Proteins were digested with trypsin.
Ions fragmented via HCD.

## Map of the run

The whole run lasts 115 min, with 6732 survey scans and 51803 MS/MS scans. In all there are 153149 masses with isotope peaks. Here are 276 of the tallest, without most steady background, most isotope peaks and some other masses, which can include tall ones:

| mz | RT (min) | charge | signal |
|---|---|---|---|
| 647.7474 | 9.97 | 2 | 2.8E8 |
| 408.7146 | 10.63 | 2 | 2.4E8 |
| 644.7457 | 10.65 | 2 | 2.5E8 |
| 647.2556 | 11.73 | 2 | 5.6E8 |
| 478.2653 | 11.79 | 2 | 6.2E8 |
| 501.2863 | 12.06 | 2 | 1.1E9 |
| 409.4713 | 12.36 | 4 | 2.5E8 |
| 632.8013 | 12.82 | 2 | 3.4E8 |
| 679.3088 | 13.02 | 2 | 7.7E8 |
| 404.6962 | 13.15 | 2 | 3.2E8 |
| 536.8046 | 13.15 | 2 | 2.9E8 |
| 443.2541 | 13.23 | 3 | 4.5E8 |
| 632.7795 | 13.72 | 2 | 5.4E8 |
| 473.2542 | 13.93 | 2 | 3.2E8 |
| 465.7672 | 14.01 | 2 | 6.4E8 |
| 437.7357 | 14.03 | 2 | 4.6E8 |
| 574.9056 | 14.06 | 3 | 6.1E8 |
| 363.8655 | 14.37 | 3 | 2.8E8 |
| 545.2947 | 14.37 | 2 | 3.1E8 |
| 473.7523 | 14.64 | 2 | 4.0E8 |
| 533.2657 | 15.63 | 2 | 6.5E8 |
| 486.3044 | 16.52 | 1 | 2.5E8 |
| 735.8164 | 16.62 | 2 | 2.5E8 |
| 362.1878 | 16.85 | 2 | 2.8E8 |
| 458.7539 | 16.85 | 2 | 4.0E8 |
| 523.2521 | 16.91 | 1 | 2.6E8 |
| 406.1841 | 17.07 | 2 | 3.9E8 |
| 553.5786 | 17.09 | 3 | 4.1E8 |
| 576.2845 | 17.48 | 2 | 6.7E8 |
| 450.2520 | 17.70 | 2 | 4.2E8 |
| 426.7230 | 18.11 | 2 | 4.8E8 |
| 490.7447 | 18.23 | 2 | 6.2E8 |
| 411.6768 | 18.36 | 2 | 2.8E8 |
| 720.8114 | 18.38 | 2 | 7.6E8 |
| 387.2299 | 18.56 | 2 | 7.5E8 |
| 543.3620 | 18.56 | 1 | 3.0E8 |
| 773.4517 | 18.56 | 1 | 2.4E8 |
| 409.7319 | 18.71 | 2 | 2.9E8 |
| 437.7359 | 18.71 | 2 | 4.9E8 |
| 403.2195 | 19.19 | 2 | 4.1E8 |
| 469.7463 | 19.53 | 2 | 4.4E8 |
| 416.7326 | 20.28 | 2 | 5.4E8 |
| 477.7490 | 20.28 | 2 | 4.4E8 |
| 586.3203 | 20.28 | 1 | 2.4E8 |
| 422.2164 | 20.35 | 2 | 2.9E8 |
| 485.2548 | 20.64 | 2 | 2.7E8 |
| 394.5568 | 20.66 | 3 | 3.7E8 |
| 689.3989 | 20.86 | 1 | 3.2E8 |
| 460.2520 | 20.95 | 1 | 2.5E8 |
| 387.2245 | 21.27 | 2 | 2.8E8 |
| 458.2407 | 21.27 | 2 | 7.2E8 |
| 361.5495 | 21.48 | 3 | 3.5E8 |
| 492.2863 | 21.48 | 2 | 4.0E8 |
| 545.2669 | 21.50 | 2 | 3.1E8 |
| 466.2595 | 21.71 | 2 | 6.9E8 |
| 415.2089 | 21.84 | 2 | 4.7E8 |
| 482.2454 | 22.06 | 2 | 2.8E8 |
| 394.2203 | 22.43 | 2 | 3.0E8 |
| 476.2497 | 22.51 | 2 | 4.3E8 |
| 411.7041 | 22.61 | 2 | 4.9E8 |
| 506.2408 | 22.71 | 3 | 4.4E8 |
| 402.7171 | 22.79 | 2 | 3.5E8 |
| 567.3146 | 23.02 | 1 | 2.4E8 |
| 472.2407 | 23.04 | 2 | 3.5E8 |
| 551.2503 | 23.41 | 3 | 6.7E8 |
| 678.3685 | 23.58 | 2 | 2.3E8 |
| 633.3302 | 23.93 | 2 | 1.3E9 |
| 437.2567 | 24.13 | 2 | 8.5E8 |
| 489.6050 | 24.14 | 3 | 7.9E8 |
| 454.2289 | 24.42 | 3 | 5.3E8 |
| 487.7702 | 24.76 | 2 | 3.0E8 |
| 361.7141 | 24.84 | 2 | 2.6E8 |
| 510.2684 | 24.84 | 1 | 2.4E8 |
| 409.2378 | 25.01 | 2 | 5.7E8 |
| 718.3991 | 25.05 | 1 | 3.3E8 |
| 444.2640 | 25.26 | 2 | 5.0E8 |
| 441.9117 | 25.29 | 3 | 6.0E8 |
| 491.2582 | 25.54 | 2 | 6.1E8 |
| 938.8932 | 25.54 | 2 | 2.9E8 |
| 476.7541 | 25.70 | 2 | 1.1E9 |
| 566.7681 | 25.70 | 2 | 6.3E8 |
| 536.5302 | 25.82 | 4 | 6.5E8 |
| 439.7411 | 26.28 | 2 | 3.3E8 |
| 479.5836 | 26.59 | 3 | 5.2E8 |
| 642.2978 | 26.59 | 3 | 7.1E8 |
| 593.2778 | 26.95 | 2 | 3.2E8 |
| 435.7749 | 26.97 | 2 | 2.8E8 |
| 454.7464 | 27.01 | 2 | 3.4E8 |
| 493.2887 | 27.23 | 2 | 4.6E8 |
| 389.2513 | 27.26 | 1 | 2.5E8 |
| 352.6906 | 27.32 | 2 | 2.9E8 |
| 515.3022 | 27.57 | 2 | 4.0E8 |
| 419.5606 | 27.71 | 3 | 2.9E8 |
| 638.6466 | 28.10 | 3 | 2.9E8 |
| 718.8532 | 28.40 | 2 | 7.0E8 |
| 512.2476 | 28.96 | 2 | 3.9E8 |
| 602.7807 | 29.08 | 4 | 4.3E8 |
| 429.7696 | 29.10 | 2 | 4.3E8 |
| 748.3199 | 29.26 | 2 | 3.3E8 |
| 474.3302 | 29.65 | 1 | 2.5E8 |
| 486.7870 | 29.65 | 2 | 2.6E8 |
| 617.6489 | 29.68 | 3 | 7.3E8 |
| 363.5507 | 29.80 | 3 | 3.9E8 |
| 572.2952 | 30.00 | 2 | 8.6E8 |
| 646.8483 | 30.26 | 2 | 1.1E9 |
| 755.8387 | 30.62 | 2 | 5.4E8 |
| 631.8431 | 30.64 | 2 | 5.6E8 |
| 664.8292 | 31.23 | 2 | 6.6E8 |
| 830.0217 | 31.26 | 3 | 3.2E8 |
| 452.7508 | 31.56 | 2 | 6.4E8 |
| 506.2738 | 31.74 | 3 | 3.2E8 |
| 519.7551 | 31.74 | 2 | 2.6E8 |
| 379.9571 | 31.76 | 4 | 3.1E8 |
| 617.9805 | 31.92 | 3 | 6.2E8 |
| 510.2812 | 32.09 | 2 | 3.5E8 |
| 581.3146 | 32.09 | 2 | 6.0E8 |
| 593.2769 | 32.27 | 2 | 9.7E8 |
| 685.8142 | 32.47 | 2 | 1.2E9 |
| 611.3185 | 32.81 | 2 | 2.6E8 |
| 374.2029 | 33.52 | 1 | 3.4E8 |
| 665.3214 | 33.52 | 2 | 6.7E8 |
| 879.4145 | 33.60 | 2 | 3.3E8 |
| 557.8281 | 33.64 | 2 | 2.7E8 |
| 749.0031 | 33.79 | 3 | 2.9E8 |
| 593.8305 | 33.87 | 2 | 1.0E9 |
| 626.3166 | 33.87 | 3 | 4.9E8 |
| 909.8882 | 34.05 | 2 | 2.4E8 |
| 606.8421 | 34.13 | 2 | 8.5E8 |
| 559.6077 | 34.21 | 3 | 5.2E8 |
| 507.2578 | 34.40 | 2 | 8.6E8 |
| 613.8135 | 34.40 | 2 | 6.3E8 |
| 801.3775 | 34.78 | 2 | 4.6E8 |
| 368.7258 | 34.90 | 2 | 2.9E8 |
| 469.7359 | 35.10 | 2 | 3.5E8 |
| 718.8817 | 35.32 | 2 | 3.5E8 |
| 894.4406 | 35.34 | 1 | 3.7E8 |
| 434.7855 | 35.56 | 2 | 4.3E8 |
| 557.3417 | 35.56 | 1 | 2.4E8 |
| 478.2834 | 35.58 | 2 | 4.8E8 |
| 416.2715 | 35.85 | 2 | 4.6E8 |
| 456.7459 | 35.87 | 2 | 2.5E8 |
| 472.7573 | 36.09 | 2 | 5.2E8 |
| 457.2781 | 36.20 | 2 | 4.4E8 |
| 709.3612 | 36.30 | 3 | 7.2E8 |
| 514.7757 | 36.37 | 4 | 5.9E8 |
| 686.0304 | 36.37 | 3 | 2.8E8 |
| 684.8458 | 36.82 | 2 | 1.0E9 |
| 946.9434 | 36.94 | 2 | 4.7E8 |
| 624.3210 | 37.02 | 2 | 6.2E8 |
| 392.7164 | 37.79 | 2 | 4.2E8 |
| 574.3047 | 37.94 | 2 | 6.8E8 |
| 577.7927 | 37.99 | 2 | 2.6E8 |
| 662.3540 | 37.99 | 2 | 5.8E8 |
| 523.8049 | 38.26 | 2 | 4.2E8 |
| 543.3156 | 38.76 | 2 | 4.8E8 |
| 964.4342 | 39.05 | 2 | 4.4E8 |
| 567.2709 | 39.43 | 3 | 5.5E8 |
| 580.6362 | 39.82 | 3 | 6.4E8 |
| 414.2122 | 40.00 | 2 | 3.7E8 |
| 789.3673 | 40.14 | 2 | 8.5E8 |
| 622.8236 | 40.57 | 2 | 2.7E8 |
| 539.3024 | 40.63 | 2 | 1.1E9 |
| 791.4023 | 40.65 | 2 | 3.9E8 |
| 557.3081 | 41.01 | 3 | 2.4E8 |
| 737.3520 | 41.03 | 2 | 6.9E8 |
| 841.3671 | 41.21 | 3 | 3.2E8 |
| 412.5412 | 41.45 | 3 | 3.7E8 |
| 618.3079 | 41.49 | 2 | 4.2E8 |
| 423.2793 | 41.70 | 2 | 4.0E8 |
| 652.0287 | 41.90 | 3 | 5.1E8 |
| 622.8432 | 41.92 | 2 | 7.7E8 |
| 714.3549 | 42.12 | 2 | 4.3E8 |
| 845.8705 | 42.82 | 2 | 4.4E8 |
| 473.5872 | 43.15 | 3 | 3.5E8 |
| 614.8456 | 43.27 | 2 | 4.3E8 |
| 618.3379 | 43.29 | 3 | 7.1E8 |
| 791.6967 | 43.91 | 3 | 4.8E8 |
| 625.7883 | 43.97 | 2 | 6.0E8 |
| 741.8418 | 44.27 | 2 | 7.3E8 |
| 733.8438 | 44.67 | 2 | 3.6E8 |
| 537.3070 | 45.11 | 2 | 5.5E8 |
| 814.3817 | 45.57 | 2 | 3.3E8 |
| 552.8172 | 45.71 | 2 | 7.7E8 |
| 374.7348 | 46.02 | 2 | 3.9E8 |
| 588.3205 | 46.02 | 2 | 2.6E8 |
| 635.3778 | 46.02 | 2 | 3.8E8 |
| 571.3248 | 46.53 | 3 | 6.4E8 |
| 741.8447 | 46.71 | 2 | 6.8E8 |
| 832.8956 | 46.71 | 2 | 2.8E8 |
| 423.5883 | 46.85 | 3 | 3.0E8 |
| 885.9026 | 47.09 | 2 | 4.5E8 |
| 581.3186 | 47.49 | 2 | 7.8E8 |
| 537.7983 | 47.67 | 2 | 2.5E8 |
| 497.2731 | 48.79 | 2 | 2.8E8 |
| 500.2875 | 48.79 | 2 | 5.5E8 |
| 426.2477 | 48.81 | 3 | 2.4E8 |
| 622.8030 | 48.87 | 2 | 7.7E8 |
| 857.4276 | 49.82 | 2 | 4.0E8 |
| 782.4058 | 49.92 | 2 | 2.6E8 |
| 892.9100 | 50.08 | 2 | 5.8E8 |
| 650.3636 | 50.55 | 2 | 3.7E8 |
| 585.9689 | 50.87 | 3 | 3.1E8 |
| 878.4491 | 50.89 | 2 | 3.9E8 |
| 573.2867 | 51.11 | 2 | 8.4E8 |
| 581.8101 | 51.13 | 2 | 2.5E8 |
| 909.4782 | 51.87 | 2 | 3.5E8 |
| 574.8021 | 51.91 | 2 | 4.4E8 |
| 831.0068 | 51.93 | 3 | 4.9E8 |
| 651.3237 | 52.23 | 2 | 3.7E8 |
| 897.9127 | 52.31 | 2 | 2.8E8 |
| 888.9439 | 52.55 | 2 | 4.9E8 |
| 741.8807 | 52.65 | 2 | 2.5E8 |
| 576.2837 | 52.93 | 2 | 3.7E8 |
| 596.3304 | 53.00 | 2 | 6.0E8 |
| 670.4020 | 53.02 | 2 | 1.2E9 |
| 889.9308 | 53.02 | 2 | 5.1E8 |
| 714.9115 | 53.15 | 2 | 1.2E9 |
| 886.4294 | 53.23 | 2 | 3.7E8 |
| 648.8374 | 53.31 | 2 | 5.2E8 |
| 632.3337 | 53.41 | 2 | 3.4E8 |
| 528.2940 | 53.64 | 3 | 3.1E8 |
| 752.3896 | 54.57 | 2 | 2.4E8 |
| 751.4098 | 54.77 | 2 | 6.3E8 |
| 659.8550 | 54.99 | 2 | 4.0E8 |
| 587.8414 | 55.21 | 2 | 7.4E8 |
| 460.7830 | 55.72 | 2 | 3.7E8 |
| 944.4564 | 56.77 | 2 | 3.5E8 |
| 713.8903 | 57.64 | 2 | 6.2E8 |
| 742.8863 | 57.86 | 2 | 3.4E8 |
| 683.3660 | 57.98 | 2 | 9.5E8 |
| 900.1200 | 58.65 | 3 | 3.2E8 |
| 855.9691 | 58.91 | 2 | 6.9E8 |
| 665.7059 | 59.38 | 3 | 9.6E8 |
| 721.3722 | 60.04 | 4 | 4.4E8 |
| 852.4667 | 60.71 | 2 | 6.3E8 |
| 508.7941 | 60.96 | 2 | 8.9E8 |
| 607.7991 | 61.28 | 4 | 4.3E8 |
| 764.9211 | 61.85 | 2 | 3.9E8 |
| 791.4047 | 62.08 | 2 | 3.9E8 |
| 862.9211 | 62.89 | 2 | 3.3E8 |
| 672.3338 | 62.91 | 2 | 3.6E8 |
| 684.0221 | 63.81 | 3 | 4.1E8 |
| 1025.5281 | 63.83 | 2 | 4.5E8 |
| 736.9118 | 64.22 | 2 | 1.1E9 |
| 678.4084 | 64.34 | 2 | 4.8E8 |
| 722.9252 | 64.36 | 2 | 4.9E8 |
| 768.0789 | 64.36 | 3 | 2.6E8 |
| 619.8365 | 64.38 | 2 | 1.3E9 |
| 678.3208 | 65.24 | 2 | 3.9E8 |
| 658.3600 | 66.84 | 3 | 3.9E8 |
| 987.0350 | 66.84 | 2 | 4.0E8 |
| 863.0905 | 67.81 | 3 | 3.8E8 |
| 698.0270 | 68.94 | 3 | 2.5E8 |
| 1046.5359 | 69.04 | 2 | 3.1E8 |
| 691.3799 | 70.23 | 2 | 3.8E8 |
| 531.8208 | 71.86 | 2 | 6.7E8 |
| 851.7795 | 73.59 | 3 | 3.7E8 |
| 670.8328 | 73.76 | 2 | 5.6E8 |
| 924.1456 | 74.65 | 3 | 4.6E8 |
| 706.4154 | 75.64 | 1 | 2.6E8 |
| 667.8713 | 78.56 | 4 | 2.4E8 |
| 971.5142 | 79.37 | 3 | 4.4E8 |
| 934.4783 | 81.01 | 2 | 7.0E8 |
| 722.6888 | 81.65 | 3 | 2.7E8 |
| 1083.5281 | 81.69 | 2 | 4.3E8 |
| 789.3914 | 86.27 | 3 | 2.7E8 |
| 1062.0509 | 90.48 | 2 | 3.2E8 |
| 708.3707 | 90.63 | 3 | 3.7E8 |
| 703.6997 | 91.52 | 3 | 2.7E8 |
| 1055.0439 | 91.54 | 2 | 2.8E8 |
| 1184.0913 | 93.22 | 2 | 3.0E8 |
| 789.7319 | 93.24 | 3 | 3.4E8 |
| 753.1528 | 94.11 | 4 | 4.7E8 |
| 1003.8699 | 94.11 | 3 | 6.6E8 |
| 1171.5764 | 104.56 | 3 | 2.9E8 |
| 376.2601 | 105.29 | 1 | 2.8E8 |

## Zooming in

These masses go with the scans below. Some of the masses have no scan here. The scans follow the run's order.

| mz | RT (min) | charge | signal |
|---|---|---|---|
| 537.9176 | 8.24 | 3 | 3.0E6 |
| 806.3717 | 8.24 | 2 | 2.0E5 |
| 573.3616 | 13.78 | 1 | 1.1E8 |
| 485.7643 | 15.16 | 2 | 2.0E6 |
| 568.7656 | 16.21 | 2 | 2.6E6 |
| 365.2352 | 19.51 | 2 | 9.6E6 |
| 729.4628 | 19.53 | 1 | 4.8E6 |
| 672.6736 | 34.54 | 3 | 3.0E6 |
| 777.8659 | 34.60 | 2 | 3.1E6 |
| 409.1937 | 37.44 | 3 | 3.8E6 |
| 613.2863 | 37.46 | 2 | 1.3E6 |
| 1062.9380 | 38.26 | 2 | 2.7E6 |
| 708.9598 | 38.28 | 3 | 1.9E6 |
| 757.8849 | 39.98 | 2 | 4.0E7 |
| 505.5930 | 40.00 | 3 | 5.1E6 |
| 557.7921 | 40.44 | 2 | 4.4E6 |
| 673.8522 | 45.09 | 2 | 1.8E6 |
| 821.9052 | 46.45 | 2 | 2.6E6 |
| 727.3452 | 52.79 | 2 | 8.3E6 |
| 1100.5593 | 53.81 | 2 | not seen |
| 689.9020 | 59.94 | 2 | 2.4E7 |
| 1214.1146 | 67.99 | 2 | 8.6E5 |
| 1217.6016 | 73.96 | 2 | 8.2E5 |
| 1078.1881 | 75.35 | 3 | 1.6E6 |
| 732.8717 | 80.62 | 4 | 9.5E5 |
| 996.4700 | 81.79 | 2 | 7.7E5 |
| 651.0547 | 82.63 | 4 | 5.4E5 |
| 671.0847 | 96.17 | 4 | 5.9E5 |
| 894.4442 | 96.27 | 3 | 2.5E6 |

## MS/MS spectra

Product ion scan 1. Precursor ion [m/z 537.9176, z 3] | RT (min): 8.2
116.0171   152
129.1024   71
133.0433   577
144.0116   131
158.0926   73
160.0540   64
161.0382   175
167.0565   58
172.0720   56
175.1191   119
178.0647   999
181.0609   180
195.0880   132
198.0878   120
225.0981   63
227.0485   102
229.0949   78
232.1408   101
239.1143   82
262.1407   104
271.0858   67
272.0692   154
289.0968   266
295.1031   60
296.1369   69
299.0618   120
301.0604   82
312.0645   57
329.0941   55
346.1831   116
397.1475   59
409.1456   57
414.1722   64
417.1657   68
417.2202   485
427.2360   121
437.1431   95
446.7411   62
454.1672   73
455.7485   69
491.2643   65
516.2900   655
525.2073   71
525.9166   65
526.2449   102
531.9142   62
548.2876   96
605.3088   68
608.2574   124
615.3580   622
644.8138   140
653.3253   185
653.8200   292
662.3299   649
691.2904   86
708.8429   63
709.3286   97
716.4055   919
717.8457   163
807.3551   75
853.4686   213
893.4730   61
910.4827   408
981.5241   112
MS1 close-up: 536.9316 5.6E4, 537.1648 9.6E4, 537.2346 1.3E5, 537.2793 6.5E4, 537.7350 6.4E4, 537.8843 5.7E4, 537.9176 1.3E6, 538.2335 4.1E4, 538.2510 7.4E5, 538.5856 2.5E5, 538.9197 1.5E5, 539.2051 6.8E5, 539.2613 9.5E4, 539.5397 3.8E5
Potential peptides:
1. C(+57.02)QGGNNAGHTVVANGR (secure)
Ions assigned: 716.4055 y7, 516.2900 y5, 662.3299 y14^2+, 615.3580 y6, 133.0433 a1, 417.2202 y4, 910.4827 y9, 653.8200 y14-17^2+, 289.0968 b2, 853.4686 y8, 653.3253 y14-18^2+, 717.8457 y15-17^2+, 272.0692 b2-17, 195.0880 internal-GH, 427.2360 y8^2+, 175.1191 y1, 346.1831 y3, 981.5241 y10, 232.1408 y2, 548.2876 y11^2+, 239.1143 internal-HT, 229.0949 internal-NN, 158.0926 y1-17, 455.7485 y9^2+, 296.1369 internal-GHT, 605.3088 y12^2+, 271.0858 b2-18, 491.2643 y10^2+, 446.7411 y9-18^2+, 531.9142 precursor-18^3+, 172.0720 internal-GN, 329.0941 b3-17

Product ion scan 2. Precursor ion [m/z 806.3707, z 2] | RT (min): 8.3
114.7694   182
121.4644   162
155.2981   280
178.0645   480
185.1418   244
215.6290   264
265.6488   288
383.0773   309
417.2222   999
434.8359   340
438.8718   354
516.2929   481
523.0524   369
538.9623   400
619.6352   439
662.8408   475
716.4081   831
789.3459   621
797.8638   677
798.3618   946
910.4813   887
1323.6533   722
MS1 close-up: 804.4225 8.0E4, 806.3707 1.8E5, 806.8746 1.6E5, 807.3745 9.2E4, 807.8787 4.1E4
The same neutral mass as scan 1, at another charge and at about the same time. The peaks in common include scan 1's y4, y5, y7 and y9.
Potential peptides:
1. C(+57.02)QGGNNAGHTVVANGR (probable)
Ions assigned: 417.2222 y4, 798.3618 precursor-17^2+ isotope, 910.4813 y9, 716.4081 y7, 1323.6533 y14, 797.8638 precursor-17^2+, 516.2929 y5

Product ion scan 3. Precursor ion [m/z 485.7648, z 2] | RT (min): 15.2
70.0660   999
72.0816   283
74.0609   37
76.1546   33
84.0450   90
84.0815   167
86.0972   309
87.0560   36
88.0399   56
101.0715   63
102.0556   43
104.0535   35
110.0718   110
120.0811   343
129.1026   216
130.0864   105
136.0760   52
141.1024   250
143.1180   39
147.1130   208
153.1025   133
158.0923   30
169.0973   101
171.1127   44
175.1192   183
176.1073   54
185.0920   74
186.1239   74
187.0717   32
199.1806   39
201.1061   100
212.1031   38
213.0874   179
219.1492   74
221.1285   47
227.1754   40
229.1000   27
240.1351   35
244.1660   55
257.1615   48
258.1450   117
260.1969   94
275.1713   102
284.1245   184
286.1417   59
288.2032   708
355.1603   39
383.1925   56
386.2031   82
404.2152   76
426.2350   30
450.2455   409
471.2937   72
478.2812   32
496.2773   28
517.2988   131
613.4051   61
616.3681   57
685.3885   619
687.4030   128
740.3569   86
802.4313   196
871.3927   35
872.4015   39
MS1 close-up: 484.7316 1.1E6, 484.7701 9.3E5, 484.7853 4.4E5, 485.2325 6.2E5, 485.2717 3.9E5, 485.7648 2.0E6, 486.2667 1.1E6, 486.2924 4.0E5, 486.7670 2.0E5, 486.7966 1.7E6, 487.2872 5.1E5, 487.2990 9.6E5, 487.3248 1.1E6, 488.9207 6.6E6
Potential peptides:
1. APDAVIEQK (secure)
Ions assigned: 70.0660 immonium P, 450.2455 y8^2+, 86.0972 immonium L/I, 72.0816 immonium V, 141.1024 a2, 129.1026 y1-18, 147.1130 y1, 802.4313 y7, 284.1245 b3, 213.0874 internal-PD, 84.0815 immonium K-17, 517.2988 y4, 687.4030 y6, 258.1450 y2-17, 130.0864 y1-17, 275.1713 y2, 169.0973 b2, 84.0450 immonium E-18, 386.2031 y3-18, 404.2152 y3, 185.0920 internal-PD-28, 101.0715 immonium Q, 286.1417 internal-DAV, 616.3681 y5, 88.0399 immonium D, 383.1925 internal-PDAV, 257.1615 y2-18, 171.1127 internal-AV, 102.0556 immonium E, 143.1180 internal-AV-28, 355.1603 b4, 187.0717 internal-DA, 496.2773 internal-PDAVI

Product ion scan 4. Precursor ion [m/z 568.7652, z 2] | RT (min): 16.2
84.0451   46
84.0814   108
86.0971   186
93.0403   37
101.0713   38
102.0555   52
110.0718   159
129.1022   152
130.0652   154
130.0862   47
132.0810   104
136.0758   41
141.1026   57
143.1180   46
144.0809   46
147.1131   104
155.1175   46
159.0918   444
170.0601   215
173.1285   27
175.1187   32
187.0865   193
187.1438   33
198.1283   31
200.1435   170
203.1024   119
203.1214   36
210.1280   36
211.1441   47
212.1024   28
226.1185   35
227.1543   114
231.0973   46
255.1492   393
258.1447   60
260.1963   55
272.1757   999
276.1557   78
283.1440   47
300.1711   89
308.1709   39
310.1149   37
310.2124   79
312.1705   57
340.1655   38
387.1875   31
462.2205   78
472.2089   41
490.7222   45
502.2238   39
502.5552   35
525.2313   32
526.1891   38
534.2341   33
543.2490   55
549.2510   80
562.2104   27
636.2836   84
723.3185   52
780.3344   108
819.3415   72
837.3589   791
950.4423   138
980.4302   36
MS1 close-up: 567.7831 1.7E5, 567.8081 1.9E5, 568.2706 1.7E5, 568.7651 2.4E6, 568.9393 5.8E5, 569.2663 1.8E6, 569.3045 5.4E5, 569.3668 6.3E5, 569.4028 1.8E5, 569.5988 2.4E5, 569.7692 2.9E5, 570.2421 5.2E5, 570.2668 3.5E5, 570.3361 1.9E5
Potential peptides:
1. WIGGSSSGEEK (secure)
Ions assigned: 272.1757 a2, 837.3589 y9, 159.0918 immonium W, 86.0971 immonium L/I, 129.1022 y1-18, 950.4423 y10, 780.3344 y8, 84.0814 immonium K-17, 147.1131 y1, 300.1711 b2, 636.2836 y6, 549.2510 y5, 462.2205 y4, 276.1557 y2, 819.3415 y9-18, 258.1447 y2-18, 102.0555 immonium E, 723.3185 y7, 130.0862 y1-17, 84.0451 immonium E-18, 387.1875 y3-18

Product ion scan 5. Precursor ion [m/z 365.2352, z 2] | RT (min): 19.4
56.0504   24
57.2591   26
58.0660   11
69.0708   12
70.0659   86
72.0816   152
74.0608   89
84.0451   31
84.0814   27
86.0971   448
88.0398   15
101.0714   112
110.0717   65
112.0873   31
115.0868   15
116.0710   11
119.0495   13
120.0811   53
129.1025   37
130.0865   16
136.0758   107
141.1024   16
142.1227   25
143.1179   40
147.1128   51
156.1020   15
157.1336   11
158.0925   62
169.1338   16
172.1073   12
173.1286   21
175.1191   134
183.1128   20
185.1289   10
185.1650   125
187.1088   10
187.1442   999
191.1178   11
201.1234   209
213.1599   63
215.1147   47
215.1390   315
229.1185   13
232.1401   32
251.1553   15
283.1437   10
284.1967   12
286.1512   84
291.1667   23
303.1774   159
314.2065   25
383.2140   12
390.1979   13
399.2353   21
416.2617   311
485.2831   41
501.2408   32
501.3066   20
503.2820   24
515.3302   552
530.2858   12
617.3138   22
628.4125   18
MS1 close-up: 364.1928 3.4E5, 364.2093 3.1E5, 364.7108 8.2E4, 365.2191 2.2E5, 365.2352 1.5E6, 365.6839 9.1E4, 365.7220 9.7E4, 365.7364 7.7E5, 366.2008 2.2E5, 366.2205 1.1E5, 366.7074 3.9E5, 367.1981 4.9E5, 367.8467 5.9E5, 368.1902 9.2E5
Potential peptides:
1. TLVIAGR (secure)
Ions assigned: 187.1442 a2, 515.3302 y5, 86.0971 immonium L/I, 215.1390 b2, 416.2617 y4, 303.1774 y3, 72.0816 immonium V, 175.1191 y1, 185.1650 internal-LV-28, 74.0608 a1, 286.1512 y3-17, 213.1599 internal-LV, 158.0925 y1-17, 215.1147 y2-17, 232.1401 y2, 112.0873 immonium R-17, 314.2065 b3, 399.2353 y4-17, 628.4125 y6, 284.1967 internal-VIA, 157.1336 internal-IA-28, 185.1289 internal-IA

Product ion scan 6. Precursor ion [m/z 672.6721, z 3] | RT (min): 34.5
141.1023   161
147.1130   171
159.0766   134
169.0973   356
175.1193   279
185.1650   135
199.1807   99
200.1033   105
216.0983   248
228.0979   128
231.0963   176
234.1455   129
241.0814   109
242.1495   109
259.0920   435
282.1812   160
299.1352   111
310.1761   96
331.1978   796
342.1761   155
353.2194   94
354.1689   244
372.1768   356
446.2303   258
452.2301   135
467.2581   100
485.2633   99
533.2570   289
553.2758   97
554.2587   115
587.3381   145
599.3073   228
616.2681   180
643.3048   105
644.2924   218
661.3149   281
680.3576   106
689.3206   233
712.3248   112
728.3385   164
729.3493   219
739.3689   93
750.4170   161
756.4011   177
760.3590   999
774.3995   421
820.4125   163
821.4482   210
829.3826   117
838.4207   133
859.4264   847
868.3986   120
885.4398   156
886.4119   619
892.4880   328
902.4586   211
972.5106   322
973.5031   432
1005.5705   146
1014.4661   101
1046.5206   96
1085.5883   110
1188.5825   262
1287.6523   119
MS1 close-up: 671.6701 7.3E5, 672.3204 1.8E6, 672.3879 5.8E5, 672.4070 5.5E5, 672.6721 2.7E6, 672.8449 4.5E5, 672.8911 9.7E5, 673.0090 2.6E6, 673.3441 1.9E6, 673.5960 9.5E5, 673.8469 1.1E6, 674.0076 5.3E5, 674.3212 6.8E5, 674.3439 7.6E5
Potential peptides:
1. ASSAANNIVSQAQLQSDPSK (secure)
Ions assigned: 331.1978 y3, 973.5031 y9, 774.3995 y7, 533.2570 y5, 661.3149 y6, 1188.5825 y11, 729.3493 b8, 644.2924 y6-17, 902.4586 y8, 616.2681 b7, 147.1130 y1, 885.4398 y8-17, 342.1761 internal-NNI, 159.0766 b2, 234.1455 y2, 228.0979 b3-18, 1287.6523 y12, 712.3248 b8-17, 299.1352 b4-18, 643.3048 y6-18

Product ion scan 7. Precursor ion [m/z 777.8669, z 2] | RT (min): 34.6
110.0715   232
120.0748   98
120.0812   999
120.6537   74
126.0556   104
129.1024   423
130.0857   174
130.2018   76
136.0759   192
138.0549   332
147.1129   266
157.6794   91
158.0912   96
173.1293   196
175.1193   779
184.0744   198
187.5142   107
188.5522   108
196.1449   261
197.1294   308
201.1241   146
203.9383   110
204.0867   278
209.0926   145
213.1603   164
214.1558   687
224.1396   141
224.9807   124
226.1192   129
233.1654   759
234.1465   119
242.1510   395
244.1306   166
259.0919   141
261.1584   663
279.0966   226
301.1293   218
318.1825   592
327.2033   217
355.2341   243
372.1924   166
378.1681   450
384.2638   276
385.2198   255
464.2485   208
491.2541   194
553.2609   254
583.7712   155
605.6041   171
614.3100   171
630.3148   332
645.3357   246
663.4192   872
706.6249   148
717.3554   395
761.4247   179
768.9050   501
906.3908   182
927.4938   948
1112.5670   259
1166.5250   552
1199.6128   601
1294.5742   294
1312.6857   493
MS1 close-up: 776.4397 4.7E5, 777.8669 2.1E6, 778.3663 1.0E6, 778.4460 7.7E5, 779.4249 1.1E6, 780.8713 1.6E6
Potential peptides:
1. FLGAPTHYDYENK (secure)
Ions assigned: 120.0812 immonium F, 233.1654 a2, 261.1584 b2, 318.1825 b3, 1166.5250 y9, 129.1024 y1-18, 242.1510 internal-LGA, 1294.5742 b11, 147.1129 y1, 553.2609 y4, 110.0715 immonium H, 136.0759 immonium Y, 130.0857 y1-17, 244.1306 y2-17, 372.1924 y3-18, 226.1192 internal-GAP

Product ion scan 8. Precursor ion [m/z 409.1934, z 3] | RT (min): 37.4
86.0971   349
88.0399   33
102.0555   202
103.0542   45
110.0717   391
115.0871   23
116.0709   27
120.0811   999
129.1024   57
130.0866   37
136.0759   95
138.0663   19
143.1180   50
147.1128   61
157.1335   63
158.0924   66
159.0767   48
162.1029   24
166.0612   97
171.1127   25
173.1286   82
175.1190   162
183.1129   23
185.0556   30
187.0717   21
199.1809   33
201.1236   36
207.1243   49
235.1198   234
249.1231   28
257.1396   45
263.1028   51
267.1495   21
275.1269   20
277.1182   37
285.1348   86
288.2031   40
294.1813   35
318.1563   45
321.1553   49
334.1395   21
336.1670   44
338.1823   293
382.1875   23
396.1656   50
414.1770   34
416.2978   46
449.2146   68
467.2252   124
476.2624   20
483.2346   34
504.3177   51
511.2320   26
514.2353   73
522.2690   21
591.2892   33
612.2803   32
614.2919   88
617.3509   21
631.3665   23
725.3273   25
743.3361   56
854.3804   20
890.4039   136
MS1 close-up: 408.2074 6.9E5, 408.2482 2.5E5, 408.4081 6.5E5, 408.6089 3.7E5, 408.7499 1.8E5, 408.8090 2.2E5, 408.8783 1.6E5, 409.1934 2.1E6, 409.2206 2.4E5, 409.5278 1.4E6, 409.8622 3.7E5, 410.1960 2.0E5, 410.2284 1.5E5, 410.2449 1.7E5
Potential peptides:
1. TPHFEFEYR (secure)
Ions assigned: 120.0811 immonium F, 110.0717 immonium H, 338.1823 y2, 235.1198 internal-PH, 102.0555 immonium E, 175.1190 y1, 890.4039 y6, 467.2252 y3, 136.0759 immonium Y, 614.2919 y4, 285.1348 internal-HF, 514.2353 y7^2+, 449.2146 y3-18, 158.0924 y1-17, 743.3361 y5, 396.1656 internal-HFE-18, 207.1243 internal-PH-28, 321.1553 y2-17, 257.1396 internal-HF-28, 318.1563 b3-18, 336.1670 b3, 277.1182 internal-FE, 483.2346 b4, 414.1770 internal-HFE, 612.2803 b5, 249.1231 internal-FE-28, 511.2320 internal-PHFE, 171.1127 a2, 725.3273 y5-18, 382.1875 internal-PHF

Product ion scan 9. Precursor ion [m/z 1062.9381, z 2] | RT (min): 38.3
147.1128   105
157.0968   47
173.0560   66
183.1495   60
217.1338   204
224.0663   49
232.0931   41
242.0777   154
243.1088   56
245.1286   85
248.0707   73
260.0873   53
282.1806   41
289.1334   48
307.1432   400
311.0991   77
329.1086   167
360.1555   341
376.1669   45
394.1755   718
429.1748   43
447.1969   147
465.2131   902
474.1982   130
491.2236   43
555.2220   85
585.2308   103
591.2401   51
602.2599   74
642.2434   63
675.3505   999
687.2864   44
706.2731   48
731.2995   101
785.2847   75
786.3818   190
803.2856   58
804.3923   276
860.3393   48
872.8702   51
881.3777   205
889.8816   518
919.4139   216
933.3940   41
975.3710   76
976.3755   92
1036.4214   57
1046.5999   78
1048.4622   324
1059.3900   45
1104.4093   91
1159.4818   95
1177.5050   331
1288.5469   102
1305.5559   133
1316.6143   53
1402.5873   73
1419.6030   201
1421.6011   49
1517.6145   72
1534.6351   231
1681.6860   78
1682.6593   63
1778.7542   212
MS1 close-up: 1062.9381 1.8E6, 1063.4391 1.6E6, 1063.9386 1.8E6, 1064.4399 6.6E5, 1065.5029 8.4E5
Potential peptides:
1. DGSSPFDNQEEDEPIASC(+57.02)K (secure)
Ions assigned: 675.3505 y6, 465.2131 y4, 394.1755 y3, 889.8816 y15^2+, 307.1432 y2, 360.1555 internal-PFD, 1177.5050 y10, 1048.4622 y9, 804.3923 y7, 1534.6351 y13, 919.4139 y8, 1778.7542 y15, 217.1338 internal-PF-28, 1419.6030 y12, 786.3818 y7-18, 329.1086 b4-18, 242.0777 b3-18, 447.1969 y4-18, 1305.5559 y11, 474.1982 internal-PFDN, 147.1128 y1, 1288.5469 y11-17, 731.2995 internal-PFDNQE, 1159.4818 y10-18, 245.1286 internal-PF, 1681.6860 y14, 602.2599 internal-PFDNQ, 248.0707 internal-SC(+57.02), 1402.5873 y12-17, 1517.6145 y13-17, 173.0560 b2, 803.2856 b8-17, 243.1088 internal-NQ, 260.0873 b3, 591.2401 b6, 706.2731 b7, 289.1334 y2-18, 376.1669 y3-18, 933.3940 y16^2+, 282.1806 internal-PIA, 232.0931 a3

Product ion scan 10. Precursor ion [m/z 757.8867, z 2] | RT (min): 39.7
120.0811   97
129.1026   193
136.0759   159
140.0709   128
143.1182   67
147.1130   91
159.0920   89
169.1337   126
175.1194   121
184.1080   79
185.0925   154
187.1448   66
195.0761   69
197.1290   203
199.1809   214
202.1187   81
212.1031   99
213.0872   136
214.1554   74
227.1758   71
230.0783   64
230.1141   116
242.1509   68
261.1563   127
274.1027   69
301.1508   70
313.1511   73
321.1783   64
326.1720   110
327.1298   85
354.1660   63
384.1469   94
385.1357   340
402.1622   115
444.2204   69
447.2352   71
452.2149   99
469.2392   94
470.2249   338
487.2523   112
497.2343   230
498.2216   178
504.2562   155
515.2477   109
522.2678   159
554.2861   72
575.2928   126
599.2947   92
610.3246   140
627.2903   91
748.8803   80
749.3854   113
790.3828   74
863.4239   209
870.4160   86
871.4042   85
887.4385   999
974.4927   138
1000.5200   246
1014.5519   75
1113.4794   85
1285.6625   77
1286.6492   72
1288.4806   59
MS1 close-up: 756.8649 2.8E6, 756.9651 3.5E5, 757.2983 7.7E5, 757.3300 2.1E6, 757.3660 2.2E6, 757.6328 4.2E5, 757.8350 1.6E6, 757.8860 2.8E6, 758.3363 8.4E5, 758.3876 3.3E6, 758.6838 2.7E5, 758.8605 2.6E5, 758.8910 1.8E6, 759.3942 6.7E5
Potential peptides:
1. QTDGIIPSQAGWNK (secure)
Ions assigned: 887.4385 y8, 385.1357 b4-17, 1000.5200 y9, 497.2343 b5-18, 199.1809 internal-II-28, 129.1026 y1-18, 498.2216 b5-17, 504.2562 y4, 185.0925 internal-PS, 610.3246 b6-18, 213.0872 b2-17, 261.1563 y2, 575.2928 y5, 230.1141 b2, 402.1622 b4, 749.3854 precursor-18^2+ isotope, 487.2523 a5, 515.2477 b5, 212.1031 b2-18, 384.1469 b4-18, 147.1130 y1, 627.2903 internal-PSQAGW, 159.0920 immonium W, 870.4160 y8-17, 327.1298 b3-18, 202.1187 a2, 748.8803 precursor-18^2+, 1285.6625 y12, 790.3828 y7, 313.1511 internal-PSQ, 447.2352 y3, 227.1758 internal-II, 444.2204 y8^2+, 274.1027 internal-TDG

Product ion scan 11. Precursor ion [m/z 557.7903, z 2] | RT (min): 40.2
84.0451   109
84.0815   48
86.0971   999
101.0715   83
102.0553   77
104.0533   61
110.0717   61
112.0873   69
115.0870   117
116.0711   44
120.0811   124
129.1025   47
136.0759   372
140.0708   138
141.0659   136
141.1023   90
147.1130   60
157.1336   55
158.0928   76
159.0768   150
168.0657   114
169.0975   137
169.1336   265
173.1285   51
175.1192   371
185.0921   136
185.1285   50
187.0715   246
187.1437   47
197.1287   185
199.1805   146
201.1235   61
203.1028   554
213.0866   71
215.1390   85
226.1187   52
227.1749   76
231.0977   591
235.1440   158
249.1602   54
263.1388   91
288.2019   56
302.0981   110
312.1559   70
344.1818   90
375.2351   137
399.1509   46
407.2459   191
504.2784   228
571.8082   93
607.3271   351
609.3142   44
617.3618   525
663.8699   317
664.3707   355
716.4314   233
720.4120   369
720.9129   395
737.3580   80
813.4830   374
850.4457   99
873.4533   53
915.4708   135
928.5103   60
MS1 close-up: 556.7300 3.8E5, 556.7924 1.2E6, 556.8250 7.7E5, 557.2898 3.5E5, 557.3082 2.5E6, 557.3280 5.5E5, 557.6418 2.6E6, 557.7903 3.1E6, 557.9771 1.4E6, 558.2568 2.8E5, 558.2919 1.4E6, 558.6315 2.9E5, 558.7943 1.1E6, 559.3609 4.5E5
Potential peptides:
1. ADDPVLESLR (secure)
Ions assigned: 86.0971 immonium L/I, 617.3618 y5, 813.4830 y7, 175.1192 y1, 187.0715 b2, 716.4314 y6, 504.2784 y4, 407.2459 y7^2+, 159.0768 a2, 375.2351 y3, 302.0981 b3, 84.0451 immonium E-18, 102.0553 immonium E, 158.0928 y1-17, 312.1559 internal-DPV, 112.0873 immonium R-17, 928.5103 y8, 288.2019 y2, 399.1509 b4

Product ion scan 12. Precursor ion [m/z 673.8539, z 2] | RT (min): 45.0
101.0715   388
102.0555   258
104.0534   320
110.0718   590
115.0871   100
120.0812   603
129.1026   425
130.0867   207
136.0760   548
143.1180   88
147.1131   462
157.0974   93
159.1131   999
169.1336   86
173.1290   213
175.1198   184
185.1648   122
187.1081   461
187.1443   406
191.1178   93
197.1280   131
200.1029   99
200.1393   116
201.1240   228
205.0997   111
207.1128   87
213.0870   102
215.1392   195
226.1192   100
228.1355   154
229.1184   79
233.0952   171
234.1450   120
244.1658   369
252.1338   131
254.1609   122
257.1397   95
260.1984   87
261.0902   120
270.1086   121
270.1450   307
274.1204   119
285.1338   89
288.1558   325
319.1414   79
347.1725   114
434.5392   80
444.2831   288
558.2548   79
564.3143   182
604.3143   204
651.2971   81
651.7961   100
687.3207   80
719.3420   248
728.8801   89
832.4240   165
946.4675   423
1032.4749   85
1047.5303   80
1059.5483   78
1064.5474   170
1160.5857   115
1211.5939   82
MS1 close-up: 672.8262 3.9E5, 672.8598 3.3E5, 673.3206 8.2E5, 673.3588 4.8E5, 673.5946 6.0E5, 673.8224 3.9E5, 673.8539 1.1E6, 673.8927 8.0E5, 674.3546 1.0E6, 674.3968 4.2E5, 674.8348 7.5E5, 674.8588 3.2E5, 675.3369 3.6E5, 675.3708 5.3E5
Potential peptides:
1. SVTINLDC(+57.02)PLSK (secure)
Ions assigned: 159.1131 a2, 147.1131 y1, 187.1081 b2, 129.1026 y1-18, 946.4675 y8, 288.1558 b3, 270.1450 b3-18, 444.2831 y4, 719.3420 y6, 130.0867 y1-17, 604.3143 y5, 832.4240 y7, 234.1450 y2, 1059.5483 y9

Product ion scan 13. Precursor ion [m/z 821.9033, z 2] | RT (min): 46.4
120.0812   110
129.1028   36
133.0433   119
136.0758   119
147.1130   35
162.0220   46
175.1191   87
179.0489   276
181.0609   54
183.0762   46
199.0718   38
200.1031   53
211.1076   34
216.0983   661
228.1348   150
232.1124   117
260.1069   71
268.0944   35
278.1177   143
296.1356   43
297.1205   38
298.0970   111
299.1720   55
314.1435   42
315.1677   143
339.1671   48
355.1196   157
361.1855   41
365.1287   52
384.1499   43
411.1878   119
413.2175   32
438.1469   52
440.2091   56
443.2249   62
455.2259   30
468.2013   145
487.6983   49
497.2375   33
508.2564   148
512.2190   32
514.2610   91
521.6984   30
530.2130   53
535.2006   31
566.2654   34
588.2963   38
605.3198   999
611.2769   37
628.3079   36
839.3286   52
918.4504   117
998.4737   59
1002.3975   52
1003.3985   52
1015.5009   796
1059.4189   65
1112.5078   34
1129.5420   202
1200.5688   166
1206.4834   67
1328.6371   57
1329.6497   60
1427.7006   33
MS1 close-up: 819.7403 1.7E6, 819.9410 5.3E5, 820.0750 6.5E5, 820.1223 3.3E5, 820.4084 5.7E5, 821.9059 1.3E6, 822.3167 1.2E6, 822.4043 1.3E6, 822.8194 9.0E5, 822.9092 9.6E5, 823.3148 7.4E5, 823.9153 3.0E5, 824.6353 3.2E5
Potential peptides:
1. SQVQANPPTDPFWR (secure)
Ions assigned: 605.3198 y4, 1015.5009 y8, 216.0983 b2, 1129.5420 y9, 1200.5688 y10, 228.1348 internal-QV, 508.2564 y8^2+, 315.1677 b3, 411.1878 internal-PPTD, 918.4504 y7, 120.0812 immonium F, 514.2610 b5, 175.1191 y1, 443.2249 b4, 1329.6497 y11 isotope, 998.4737 y8-17, 1328.6371 y11, 299.1720 internal-VQA, 200.1031 internal-QA, 314.1435 internal-QAN, 199.0718 b2-17, 588.2963 y4-17, 611.2769 b6-17, 628.3079 b6, 1112.5078 y9-17, 497.2375 b5-17, 1427.7006 y12, 413.2175 internal-VQAN
Probable second peptide in the scan: C(+57.02)HGLPC(+57.02)NYGFC(+57.02)VC(+57.02) [z=2] - 179.0489 y1, 278.1177 y2, 298.0970 b2, 355.1196 b3, 438.1469 y3, 468.2013 b4, 839.3286 b7, 1002.3975 b8, 1059.4189 b9, 1206.4834 b10

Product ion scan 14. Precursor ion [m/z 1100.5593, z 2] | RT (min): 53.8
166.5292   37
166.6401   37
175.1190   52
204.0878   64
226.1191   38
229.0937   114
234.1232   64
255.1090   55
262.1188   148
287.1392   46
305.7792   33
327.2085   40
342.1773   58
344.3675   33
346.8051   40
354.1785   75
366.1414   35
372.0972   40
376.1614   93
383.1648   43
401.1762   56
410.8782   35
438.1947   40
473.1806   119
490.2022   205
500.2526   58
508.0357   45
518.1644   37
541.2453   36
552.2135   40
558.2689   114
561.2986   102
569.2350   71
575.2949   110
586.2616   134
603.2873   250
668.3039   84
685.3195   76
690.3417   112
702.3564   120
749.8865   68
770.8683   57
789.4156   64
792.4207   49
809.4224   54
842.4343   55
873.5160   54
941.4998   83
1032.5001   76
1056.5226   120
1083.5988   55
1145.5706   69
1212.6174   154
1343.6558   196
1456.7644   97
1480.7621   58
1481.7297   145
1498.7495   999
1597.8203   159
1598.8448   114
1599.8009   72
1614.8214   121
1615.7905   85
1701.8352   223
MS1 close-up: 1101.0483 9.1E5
Potential peptides:
1. NFNNIVPQQLNEVENTAQK (secure)
Ions assigned: 1498.7495 y13, 603.2873 b5, 490.2022 b4, 1597.8203 y14, 262.1188 b2, 1481.7297 y13-17, 586.2616 b5-17, 702.3564 b6, 473.1806 b4-17, 229.0937 internal-NN, 690.3417 y6, 575.2949 a5, 561.2986 y5, 376.1614 b3, 1032.5001 y9, 354.1785 internal-PQQ, 1145.5706 y10, 749.8865 y13^2+, 789.4156 y7, 234.1232 a2, 342.1773 internal-NNI, 226.1191 internal-PQ

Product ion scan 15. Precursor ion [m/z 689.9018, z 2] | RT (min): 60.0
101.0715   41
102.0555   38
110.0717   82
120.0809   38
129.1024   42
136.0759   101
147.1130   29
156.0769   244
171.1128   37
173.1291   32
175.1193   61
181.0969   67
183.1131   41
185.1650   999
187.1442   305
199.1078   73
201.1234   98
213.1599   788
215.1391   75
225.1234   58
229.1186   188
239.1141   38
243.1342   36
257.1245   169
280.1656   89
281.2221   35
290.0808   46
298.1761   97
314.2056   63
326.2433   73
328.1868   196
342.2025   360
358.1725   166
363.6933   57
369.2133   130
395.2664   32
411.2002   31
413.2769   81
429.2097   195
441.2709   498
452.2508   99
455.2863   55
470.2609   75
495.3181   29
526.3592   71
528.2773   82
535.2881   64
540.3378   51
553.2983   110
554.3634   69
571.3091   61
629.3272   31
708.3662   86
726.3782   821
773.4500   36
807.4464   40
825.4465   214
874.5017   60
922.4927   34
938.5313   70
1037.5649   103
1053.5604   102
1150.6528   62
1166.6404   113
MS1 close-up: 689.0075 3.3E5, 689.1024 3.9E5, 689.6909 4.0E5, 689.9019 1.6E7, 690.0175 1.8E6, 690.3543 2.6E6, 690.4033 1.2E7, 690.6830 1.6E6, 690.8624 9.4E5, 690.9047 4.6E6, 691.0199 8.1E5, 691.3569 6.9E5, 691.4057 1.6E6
Potential peptides:
1. LVLDIVPTVATTH (secure)
Ions assigned: 185.1650 a2, 726.3782 y7, 213.1599 b2, 441.2709 b4, 342.2025 internal-LDI, 156.0769 y1, 825.4465 y8, 328.1868 internal-VLD, 429.2097 y4, 229.1186 internal-LD, 257.1245 y2, 358.1725 y3, 369.2133 internal-PTVA, 1166.6404 y11, 1053.5604 y10, 201.1234 internal-TV, 298.1761 internal-VPT, 280.1656 internal-VPT-18, 708.3662 y7-18, 528.2773 y5, 110.0717 immonium H, 413.2769 a4, 470.2609 internal-PTVAT, 326.2433 b3, 199.1078 internal-PT, 938.5313 y9, 181.0969 internal-PT-18, 571.3091 internal-PTVATT, 363.6933 y7^2+, 183.1131 internal-TV-18, 239.1141 y2-18, 171.1128 internal-VA, 173.1291 internal-TV-28, 411.2002 y4-18, 629.3272 y6

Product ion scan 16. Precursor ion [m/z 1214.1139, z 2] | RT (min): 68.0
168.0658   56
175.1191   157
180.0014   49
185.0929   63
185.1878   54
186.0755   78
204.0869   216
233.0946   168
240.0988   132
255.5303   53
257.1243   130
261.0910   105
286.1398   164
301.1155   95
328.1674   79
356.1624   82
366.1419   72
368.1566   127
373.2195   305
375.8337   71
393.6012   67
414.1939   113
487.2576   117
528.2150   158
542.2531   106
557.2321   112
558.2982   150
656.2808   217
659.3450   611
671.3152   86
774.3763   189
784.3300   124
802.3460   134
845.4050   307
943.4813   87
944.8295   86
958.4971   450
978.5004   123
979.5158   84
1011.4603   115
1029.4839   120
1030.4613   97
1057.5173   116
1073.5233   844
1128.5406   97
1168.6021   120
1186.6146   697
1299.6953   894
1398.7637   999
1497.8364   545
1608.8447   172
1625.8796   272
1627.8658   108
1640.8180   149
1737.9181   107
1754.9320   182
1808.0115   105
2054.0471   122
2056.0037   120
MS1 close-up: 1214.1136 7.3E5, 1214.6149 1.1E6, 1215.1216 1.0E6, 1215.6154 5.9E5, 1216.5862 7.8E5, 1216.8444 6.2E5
Potential peptides:
1. EMIGDQQQVVIIDLADTANPTR (secure)
Ions assigned: 1398.7637 y13, 1299.6953 y12, 1073.5233 y10, 1186.6146 y11, 659.3450 y6, 1497.8364 y14, 958.4971 y9, 845.4050 y8, 373.2195 y3, 1625.8796 y15, 656.2808 b6-18, 774.3763 y7, 1608.8447 y15-17, 233.0946 a2, 286.1398 internal-IGD, 528.2150 b5-18, 175.1191 y1, 558.2982 y5, 802.3460 b7, 257.1243 internal-QQ, 784.3300 b7-18, 2054.0471 y19, 1168.6021 y11-18, 1029.4839 b9, 487.2576 y4, 1011.4603 b9-18, 261.0910 b2, 1128.5406 b10, 301.1155 internal-GDQ, 356.1624 b3-18

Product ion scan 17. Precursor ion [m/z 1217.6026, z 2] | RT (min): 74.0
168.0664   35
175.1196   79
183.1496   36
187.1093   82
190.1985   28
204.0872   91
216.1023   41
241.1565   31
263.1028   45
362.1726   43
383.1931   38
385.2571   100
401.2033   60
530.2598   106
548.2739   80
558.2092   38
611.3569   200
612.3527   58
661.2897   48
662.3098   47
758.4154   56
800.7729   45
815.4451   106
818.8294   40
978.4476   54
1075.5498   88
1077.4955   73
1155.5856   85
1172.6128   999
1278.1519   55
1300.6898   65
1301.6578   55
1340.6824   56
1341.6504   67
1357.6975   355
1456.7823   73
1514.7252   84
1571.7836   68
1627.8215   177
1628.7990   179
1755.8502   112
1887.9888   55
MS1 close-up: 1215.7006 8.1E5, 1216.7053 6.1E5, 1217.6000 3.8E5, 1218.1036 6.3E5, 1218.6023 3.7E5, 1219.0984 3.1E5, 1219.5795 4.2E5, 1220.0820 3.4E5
Potential peptides:
1. SVVDFMQGNVGQPPYGFPEPLR (secure)
Ions assigned: 1172.6128 y10, 1357.6975 y12, 611.3569 y5, 1627.8215 y15, 1755.8502 y16, 815.4451 y7, 530.2598 b5-18, 385.2571 y3, 1075.5498 y9, 1155.5856 y10-17, 187.1093 b2, 548.2739 b5, 175.1196 y1, 1077.4955 b10, 1456.7823 y13, 1341.6504 b13-18, 1300.6898 y11, 401.2033 b4, 1340.6824 y12-17, 758.4154 y6, 978.4476 b9, 661.2897 b6-18, 263.1028 internal-DF, 362.1726 internal-VDF, 383.1931 b4-18

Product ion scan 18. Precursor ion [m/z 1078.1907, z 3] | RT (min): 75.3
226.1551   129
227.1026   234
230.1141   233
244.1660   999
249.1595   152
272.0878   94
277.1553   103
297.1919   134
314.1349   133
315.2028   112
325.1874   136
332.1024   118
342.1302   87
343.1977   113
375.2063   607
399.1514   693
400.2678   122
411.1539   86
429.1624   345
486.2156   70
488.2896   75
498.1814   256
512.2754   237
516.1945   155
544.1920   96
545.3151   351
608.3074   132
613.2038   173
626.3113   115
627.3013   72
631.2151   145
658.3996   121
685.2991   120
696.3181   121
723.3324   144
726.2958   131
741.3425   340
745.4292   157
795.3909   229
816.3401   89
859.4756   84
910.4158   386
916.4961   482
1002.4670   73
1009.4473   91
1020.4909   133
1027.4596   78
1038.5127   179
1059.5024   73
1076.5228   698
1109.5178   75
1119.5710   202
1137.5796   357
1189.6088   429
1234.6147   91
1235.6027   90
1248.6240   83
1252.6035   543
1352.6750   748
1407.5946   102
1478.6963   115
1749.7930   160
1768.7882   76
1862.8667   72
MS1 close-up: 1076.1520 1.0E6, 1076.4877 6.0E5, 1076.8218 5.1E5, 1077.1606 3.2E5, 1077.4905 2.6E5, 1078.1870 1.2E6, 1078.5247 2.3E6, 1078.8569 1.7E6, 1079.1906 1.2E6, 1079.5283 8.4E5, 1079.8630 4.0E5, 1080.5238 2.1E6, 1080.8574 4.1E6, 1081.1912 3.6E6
Potential peptides:
1. AGTLPDADPSLVDPESDSIYLC(+57.02)GNSLGLMPK (secure)
Ions assigned: 244.1660 y2, 1352.6750 y12, 1076.5228 y10, 399.1514 internal-PDAD, 375.2063 y3, 1252.6035 b13, 916.4961 y9, 1189.6088 y11, 1137.5796 b12, 545.3151 y5, 429.1624 internal-DPES, 741.3425 b8, 512.2754 internal-PSLVD, 227.1026 internal-PE, 230.1141 b3, 1119.5710 b12-18, 1038.5127 b11, 1749.7930 b18-18, 745.4292 y7, 516.1945 internal-PESDS, 249.1595 internal-IY-28, 723.3324 b8-18, 325.1874 b4-18, 314.1349 internal-PES, 1020.4909 b11-18, 608.3074 b7-18, 226.1551 y2-18, 658.3996 y6, 332.1024 internal-C(+57.02)GN, 626.3113 b7, 1478.6963 b15, 343.1977 b4, 315.2028 a4, 277.1553 internal-IY, 342.1302 internal-DPE, 859.4756 y8, 488.2896 y4, 1059.5024 y10-17, 1862.8667 b19-18

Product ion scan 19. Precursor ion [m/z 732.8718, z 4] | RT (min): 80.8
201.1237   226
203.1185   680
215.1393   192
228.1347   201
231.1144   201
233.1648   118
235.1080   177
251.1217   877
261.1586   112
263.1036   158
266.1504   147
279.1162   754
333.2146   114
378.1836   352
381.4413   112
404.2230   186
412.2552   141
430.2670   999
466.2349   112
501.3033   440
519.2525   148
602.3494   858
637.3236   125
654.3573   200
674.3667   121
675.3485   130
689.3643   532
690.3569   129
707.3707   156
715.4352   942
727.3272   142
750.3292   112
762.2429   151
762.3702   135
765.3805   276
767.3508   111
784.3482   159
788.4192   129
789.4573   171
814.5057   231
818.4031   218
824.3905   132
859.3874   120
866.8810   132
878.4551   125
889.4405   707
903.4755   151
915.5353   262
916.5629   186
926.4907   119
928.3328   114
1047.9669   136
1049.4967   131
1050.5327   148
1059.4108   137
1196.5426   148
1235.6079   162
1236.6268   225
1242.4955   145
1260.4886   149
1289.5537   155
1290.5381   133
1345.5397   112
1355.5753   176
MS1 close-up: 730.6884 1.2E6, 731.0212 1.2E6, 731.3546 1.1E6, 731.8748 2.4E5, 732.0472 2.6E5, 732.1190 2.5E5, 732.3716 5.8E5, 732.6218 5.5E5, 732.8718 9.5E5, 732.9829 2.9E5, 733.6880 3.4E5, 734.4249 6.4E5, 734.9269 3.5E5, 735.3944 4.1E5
Potential peptides:
1. FMVINTVSFDHC(+57.02)DPSIFTVLTAPSVK as its M+3 isotope (favoured)
2. FMVIN(+0.98)TVSFDHC(+57.02)DPSIFTVLTAPSVK as its M+2 isotope (outside chance)
Ions assigned under the best match: 430.2670 y4, 715.4352 y7, 251.1217 a2, 602.3494 y6, 279.1162 b2, 501.3033 y5, 378.1836 b3, 814.5057 y8, 201.1237 internal-TV, 228.1347 internal-IN, 231.1144 internal-MV, 215.1393 internal-LT, 235.1080 internal-SF, 263.1036 internal-FD, 412.2552 y4-18, 1047.9669 b18-17^2+, 866.8810 b15-18^2+, 233.1648 internal-IF-28, 333.2146 y3, 261.1586 internal-IF

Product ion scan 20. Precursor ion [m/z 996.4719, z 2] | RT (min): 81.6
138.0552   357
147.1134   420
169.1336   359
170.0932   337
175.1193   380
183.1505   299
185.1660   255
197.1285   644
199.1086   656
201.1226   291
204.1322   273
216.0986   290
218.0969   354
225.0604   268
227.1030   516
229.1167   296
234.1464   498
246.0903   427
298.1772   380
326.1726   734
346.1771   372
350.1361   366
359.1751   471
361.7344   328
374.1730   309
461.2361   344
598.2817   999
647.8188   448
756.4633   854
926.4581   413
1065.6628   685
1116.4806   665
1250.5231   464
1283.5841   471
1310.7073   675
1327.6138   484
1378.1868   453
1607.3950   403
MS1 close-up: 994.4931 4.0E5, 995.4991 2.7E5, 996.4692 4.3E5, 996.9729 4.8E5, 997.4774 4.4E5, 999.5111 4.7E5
Potential peptides: no reliable match

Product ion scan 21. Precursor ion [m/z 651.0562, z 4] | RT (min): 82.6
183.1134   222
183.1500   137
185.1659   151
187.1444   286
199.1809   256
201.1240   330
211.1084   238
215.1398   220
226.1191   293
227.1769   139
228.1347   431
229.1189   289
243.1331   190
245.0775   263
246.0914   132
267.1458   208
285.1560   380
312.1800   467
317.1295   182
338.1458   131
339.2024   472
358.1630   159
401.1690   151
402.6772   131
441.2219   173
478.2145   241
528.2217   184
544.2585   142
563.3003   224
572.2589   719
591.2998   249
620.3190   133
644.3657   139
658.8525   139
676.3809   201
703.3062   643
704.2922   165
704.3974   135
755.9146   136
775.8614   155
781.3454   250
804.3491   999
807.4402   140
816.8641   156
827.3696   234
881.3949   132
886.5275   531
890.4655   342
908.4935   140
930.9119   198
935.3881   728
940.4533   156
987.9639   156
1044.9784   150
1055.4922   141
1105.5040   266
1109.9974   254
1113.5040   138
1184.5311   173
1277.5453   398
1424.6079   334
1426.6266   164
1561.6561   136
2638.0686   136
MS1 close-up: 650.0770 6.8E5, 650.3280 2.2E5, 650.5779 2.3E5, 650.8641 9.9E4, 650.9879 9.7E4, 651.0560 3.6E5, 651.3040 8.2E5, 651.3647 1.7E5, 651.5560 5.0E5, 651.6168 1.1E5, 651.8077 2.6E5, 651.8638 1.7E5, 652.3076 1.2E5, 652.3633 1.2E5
Potential peptides:
1. LNGVEDIVEAHFGDAVMTMMEHR (secure)
Ions assigned: 804.3491 y6, 935.3881 y7, 572.2589 y4, 703.3062 y5, 312.1800 y2, 228.1347 b2, 1277.5453 y11, 285.1560 b3, 1424.6079 y12, 201.1240 internal-VE-28, 229.1189 internal-VE, 1105.5040 y9, 245.0775 internal-ED, 781.3454 y13^2+, 211.1084 b2-17, 267.1458 b3-18, 930.9119 y16^2+, 441.2219 y3, 704.2922 y12-17^2+, 358.1630 internal-EDI, 816.8641 y14^2+, 775.8614 b15-17^2+, 401.1690 internal-GVED, 1044.9784 y18^2+, 1561.6561 y13, 881.3949 y15^2+, 402.6772 y6^2+, 338.1458 internal-EAH

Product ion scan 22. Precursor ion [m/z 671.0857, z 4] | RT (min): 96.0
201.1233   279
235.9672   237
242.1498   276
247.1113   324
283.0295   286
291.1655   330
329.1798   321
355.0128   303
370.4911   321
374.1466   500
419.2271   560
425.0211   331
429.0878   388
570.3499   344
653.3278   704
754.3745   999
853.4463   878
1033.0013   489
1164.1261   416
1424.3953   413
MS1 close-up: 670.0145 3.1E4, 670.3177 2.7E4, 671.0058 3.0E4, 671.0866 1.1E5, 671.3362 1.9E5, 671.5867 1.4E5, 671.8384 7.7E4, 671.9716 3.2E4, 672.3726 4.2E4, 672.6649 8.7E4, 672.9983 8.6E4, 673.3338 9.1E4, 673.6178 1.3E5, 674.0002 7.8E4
Potential peptides:
1. MNQIDEDATLSQLANALVTSFGASGK (uncertain)
Ions assigned: 754.3745 y8, 853.4463 y9, 653.3278 y7, 419.2271 y5, 374.1466 b3, 291.1655 y3, 201.1233 internal-LS, 242.1498 internal-QI

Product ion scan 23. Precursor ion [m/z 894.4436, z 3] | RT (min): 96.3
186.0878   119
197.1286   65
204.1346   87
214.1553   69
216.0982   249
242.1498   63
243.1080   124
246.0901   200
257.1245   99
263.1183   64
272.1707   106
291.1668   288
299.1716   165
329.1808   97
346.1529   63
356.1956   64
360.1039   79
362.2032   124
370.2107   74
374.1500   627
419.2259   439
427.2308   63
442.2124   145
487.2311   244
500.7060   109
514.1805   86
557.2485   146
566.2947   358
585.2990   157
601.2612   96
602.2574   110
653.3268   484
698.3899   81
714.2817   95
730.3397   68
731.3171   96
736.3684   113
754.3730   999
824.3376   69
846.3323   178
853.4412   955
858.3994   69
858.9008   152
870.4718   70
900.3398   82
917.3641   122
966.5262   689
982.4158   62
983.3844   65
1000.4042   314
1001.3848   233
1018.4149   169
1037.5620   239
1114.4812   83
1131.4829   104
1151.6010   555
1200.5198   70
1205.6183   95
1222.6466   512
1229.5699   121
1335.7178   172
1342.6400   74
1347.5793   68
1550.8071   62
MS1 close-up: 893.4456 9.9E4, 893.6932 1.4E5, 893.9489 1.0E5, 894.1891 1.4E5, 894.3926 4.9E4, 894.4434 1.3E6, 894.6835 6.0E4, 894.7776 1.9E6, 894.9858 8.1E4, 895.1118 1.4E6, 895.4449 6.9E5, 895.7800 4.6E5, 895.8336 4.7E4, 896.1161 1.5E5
Potential peptides:
1. MNQIDEDATLSQLANALVTSFGASGK (secure)
Ions assigned: 754.3730 y8, 853.4412 y9, 966.5262 y10, 374.1500 b3, 1151.6010 y12, 1222.6466 y13, 653.3268 y7, 419.2259 y5, 566.2947 y6, 1000.4042 b9-18, 291.1668 y3, 216.0982 internal-SQ, 487.2311 b4, 1037.5620 y11, 1001.3848 b9-17, 246.0901 b2, 846.3323 b7, 1335.7178 y14, 1018.4149 b9, 299.1716 internal-LAN, 243.1080 internal-NQ, 362.2032 y4, 917.3641 b8, 186.0878 internal-AN, 736.3684 y8-18, 602.2574 b5, 1131.4829 b10, 257.1245 internal-ANA, 329.1808 internal-LSQ, 1205.6183 y13-17, 714.2817 b6-17, 204.1346 y2, 1114.4812 b10-17, 900.3398 b8-17, 360.1039 internal-DED, 370.2107 internal-LANA, 1200.5198 b11-18, 214.1553 internal-QI-28, 356.1956 internal-NQI, 242.1498 internal-QI, 346.1529 a3, 427.2308 y9^2+, 1550.8071 y16

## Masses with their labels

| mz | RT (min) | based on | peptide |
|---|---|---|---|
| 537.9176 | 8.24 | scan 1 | C(+57.02)QGGNNAGHTVVANGR |
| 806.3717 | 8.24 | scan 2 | C(+57.02)QGGNNAGHTVVANGR |
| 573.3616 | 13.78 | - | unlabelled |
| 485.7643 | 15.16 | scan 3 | APDAVIEQK |
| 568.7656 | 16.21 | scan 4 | WIGGSSSGEEK |
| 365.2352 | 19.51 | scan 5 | TLVIAGR |
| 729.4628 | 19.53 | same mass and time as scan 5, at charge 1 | TLVIAGR |
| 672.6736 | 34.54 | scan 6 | ASSAANNIVSQAQLQSDPSK |
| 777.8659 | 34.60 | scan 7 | FLGAPTHYDYENK |
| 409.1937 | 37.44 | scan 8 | TPHFEFEYR |
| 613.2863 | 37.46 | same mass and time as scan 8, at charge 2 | TPHFEFEYR |
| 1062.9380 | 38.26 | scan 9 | DGSSPFDNQEEDEPIASC(+57.02)K |
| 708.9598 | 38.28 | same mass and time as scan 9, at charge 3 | DGSSPFDNQEEDEPIASC(+57.02)K |
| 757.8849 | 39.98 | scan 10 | QTDGIIPSQAGWNK |
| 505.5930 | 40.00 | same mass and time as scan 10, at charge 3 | QTDGIIPSQAGWNK |
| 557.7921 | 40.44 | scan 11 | ADDPVLESLR |
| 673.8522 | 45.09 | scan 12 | SVTINLDC(+57.02)PLSK |
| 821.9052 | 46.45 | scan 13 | SQVQANPPTDPFWR |
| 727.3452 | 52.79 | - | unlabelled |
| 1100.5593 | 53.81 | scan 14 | NFNNIVPQQLNEVENTAQK |
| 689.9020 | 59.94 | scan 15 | LVLDIVPTVATTH |
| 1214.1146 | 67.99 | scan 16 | EMIGDQQQVVIIDLADTANPTR |
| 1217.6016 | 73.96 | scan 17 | SVVDFMQGNVGQPPYGFPEPLR |
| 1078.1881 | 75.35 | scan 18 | AGTLPDADPSLVDPESDSIYLC(+57.02)GNSLGLMPK |
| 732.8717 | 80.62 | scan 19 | FMVINTVSFDHC(+57.02)DPSIFTVLTAPSVK as its M+3 isotope (uncertain) |
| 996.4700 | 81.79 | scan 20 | unlabelled |
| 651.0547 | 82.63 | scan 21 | LNGVEDIVEAHFGDAVMTMMEHR |
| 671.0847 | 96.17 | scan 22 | MNQIDEDATLSQLANALVTSFGASGK (uncertain) |
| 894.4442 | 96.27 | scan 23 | MNQIDEDATLSQLANALVTSFGASGK |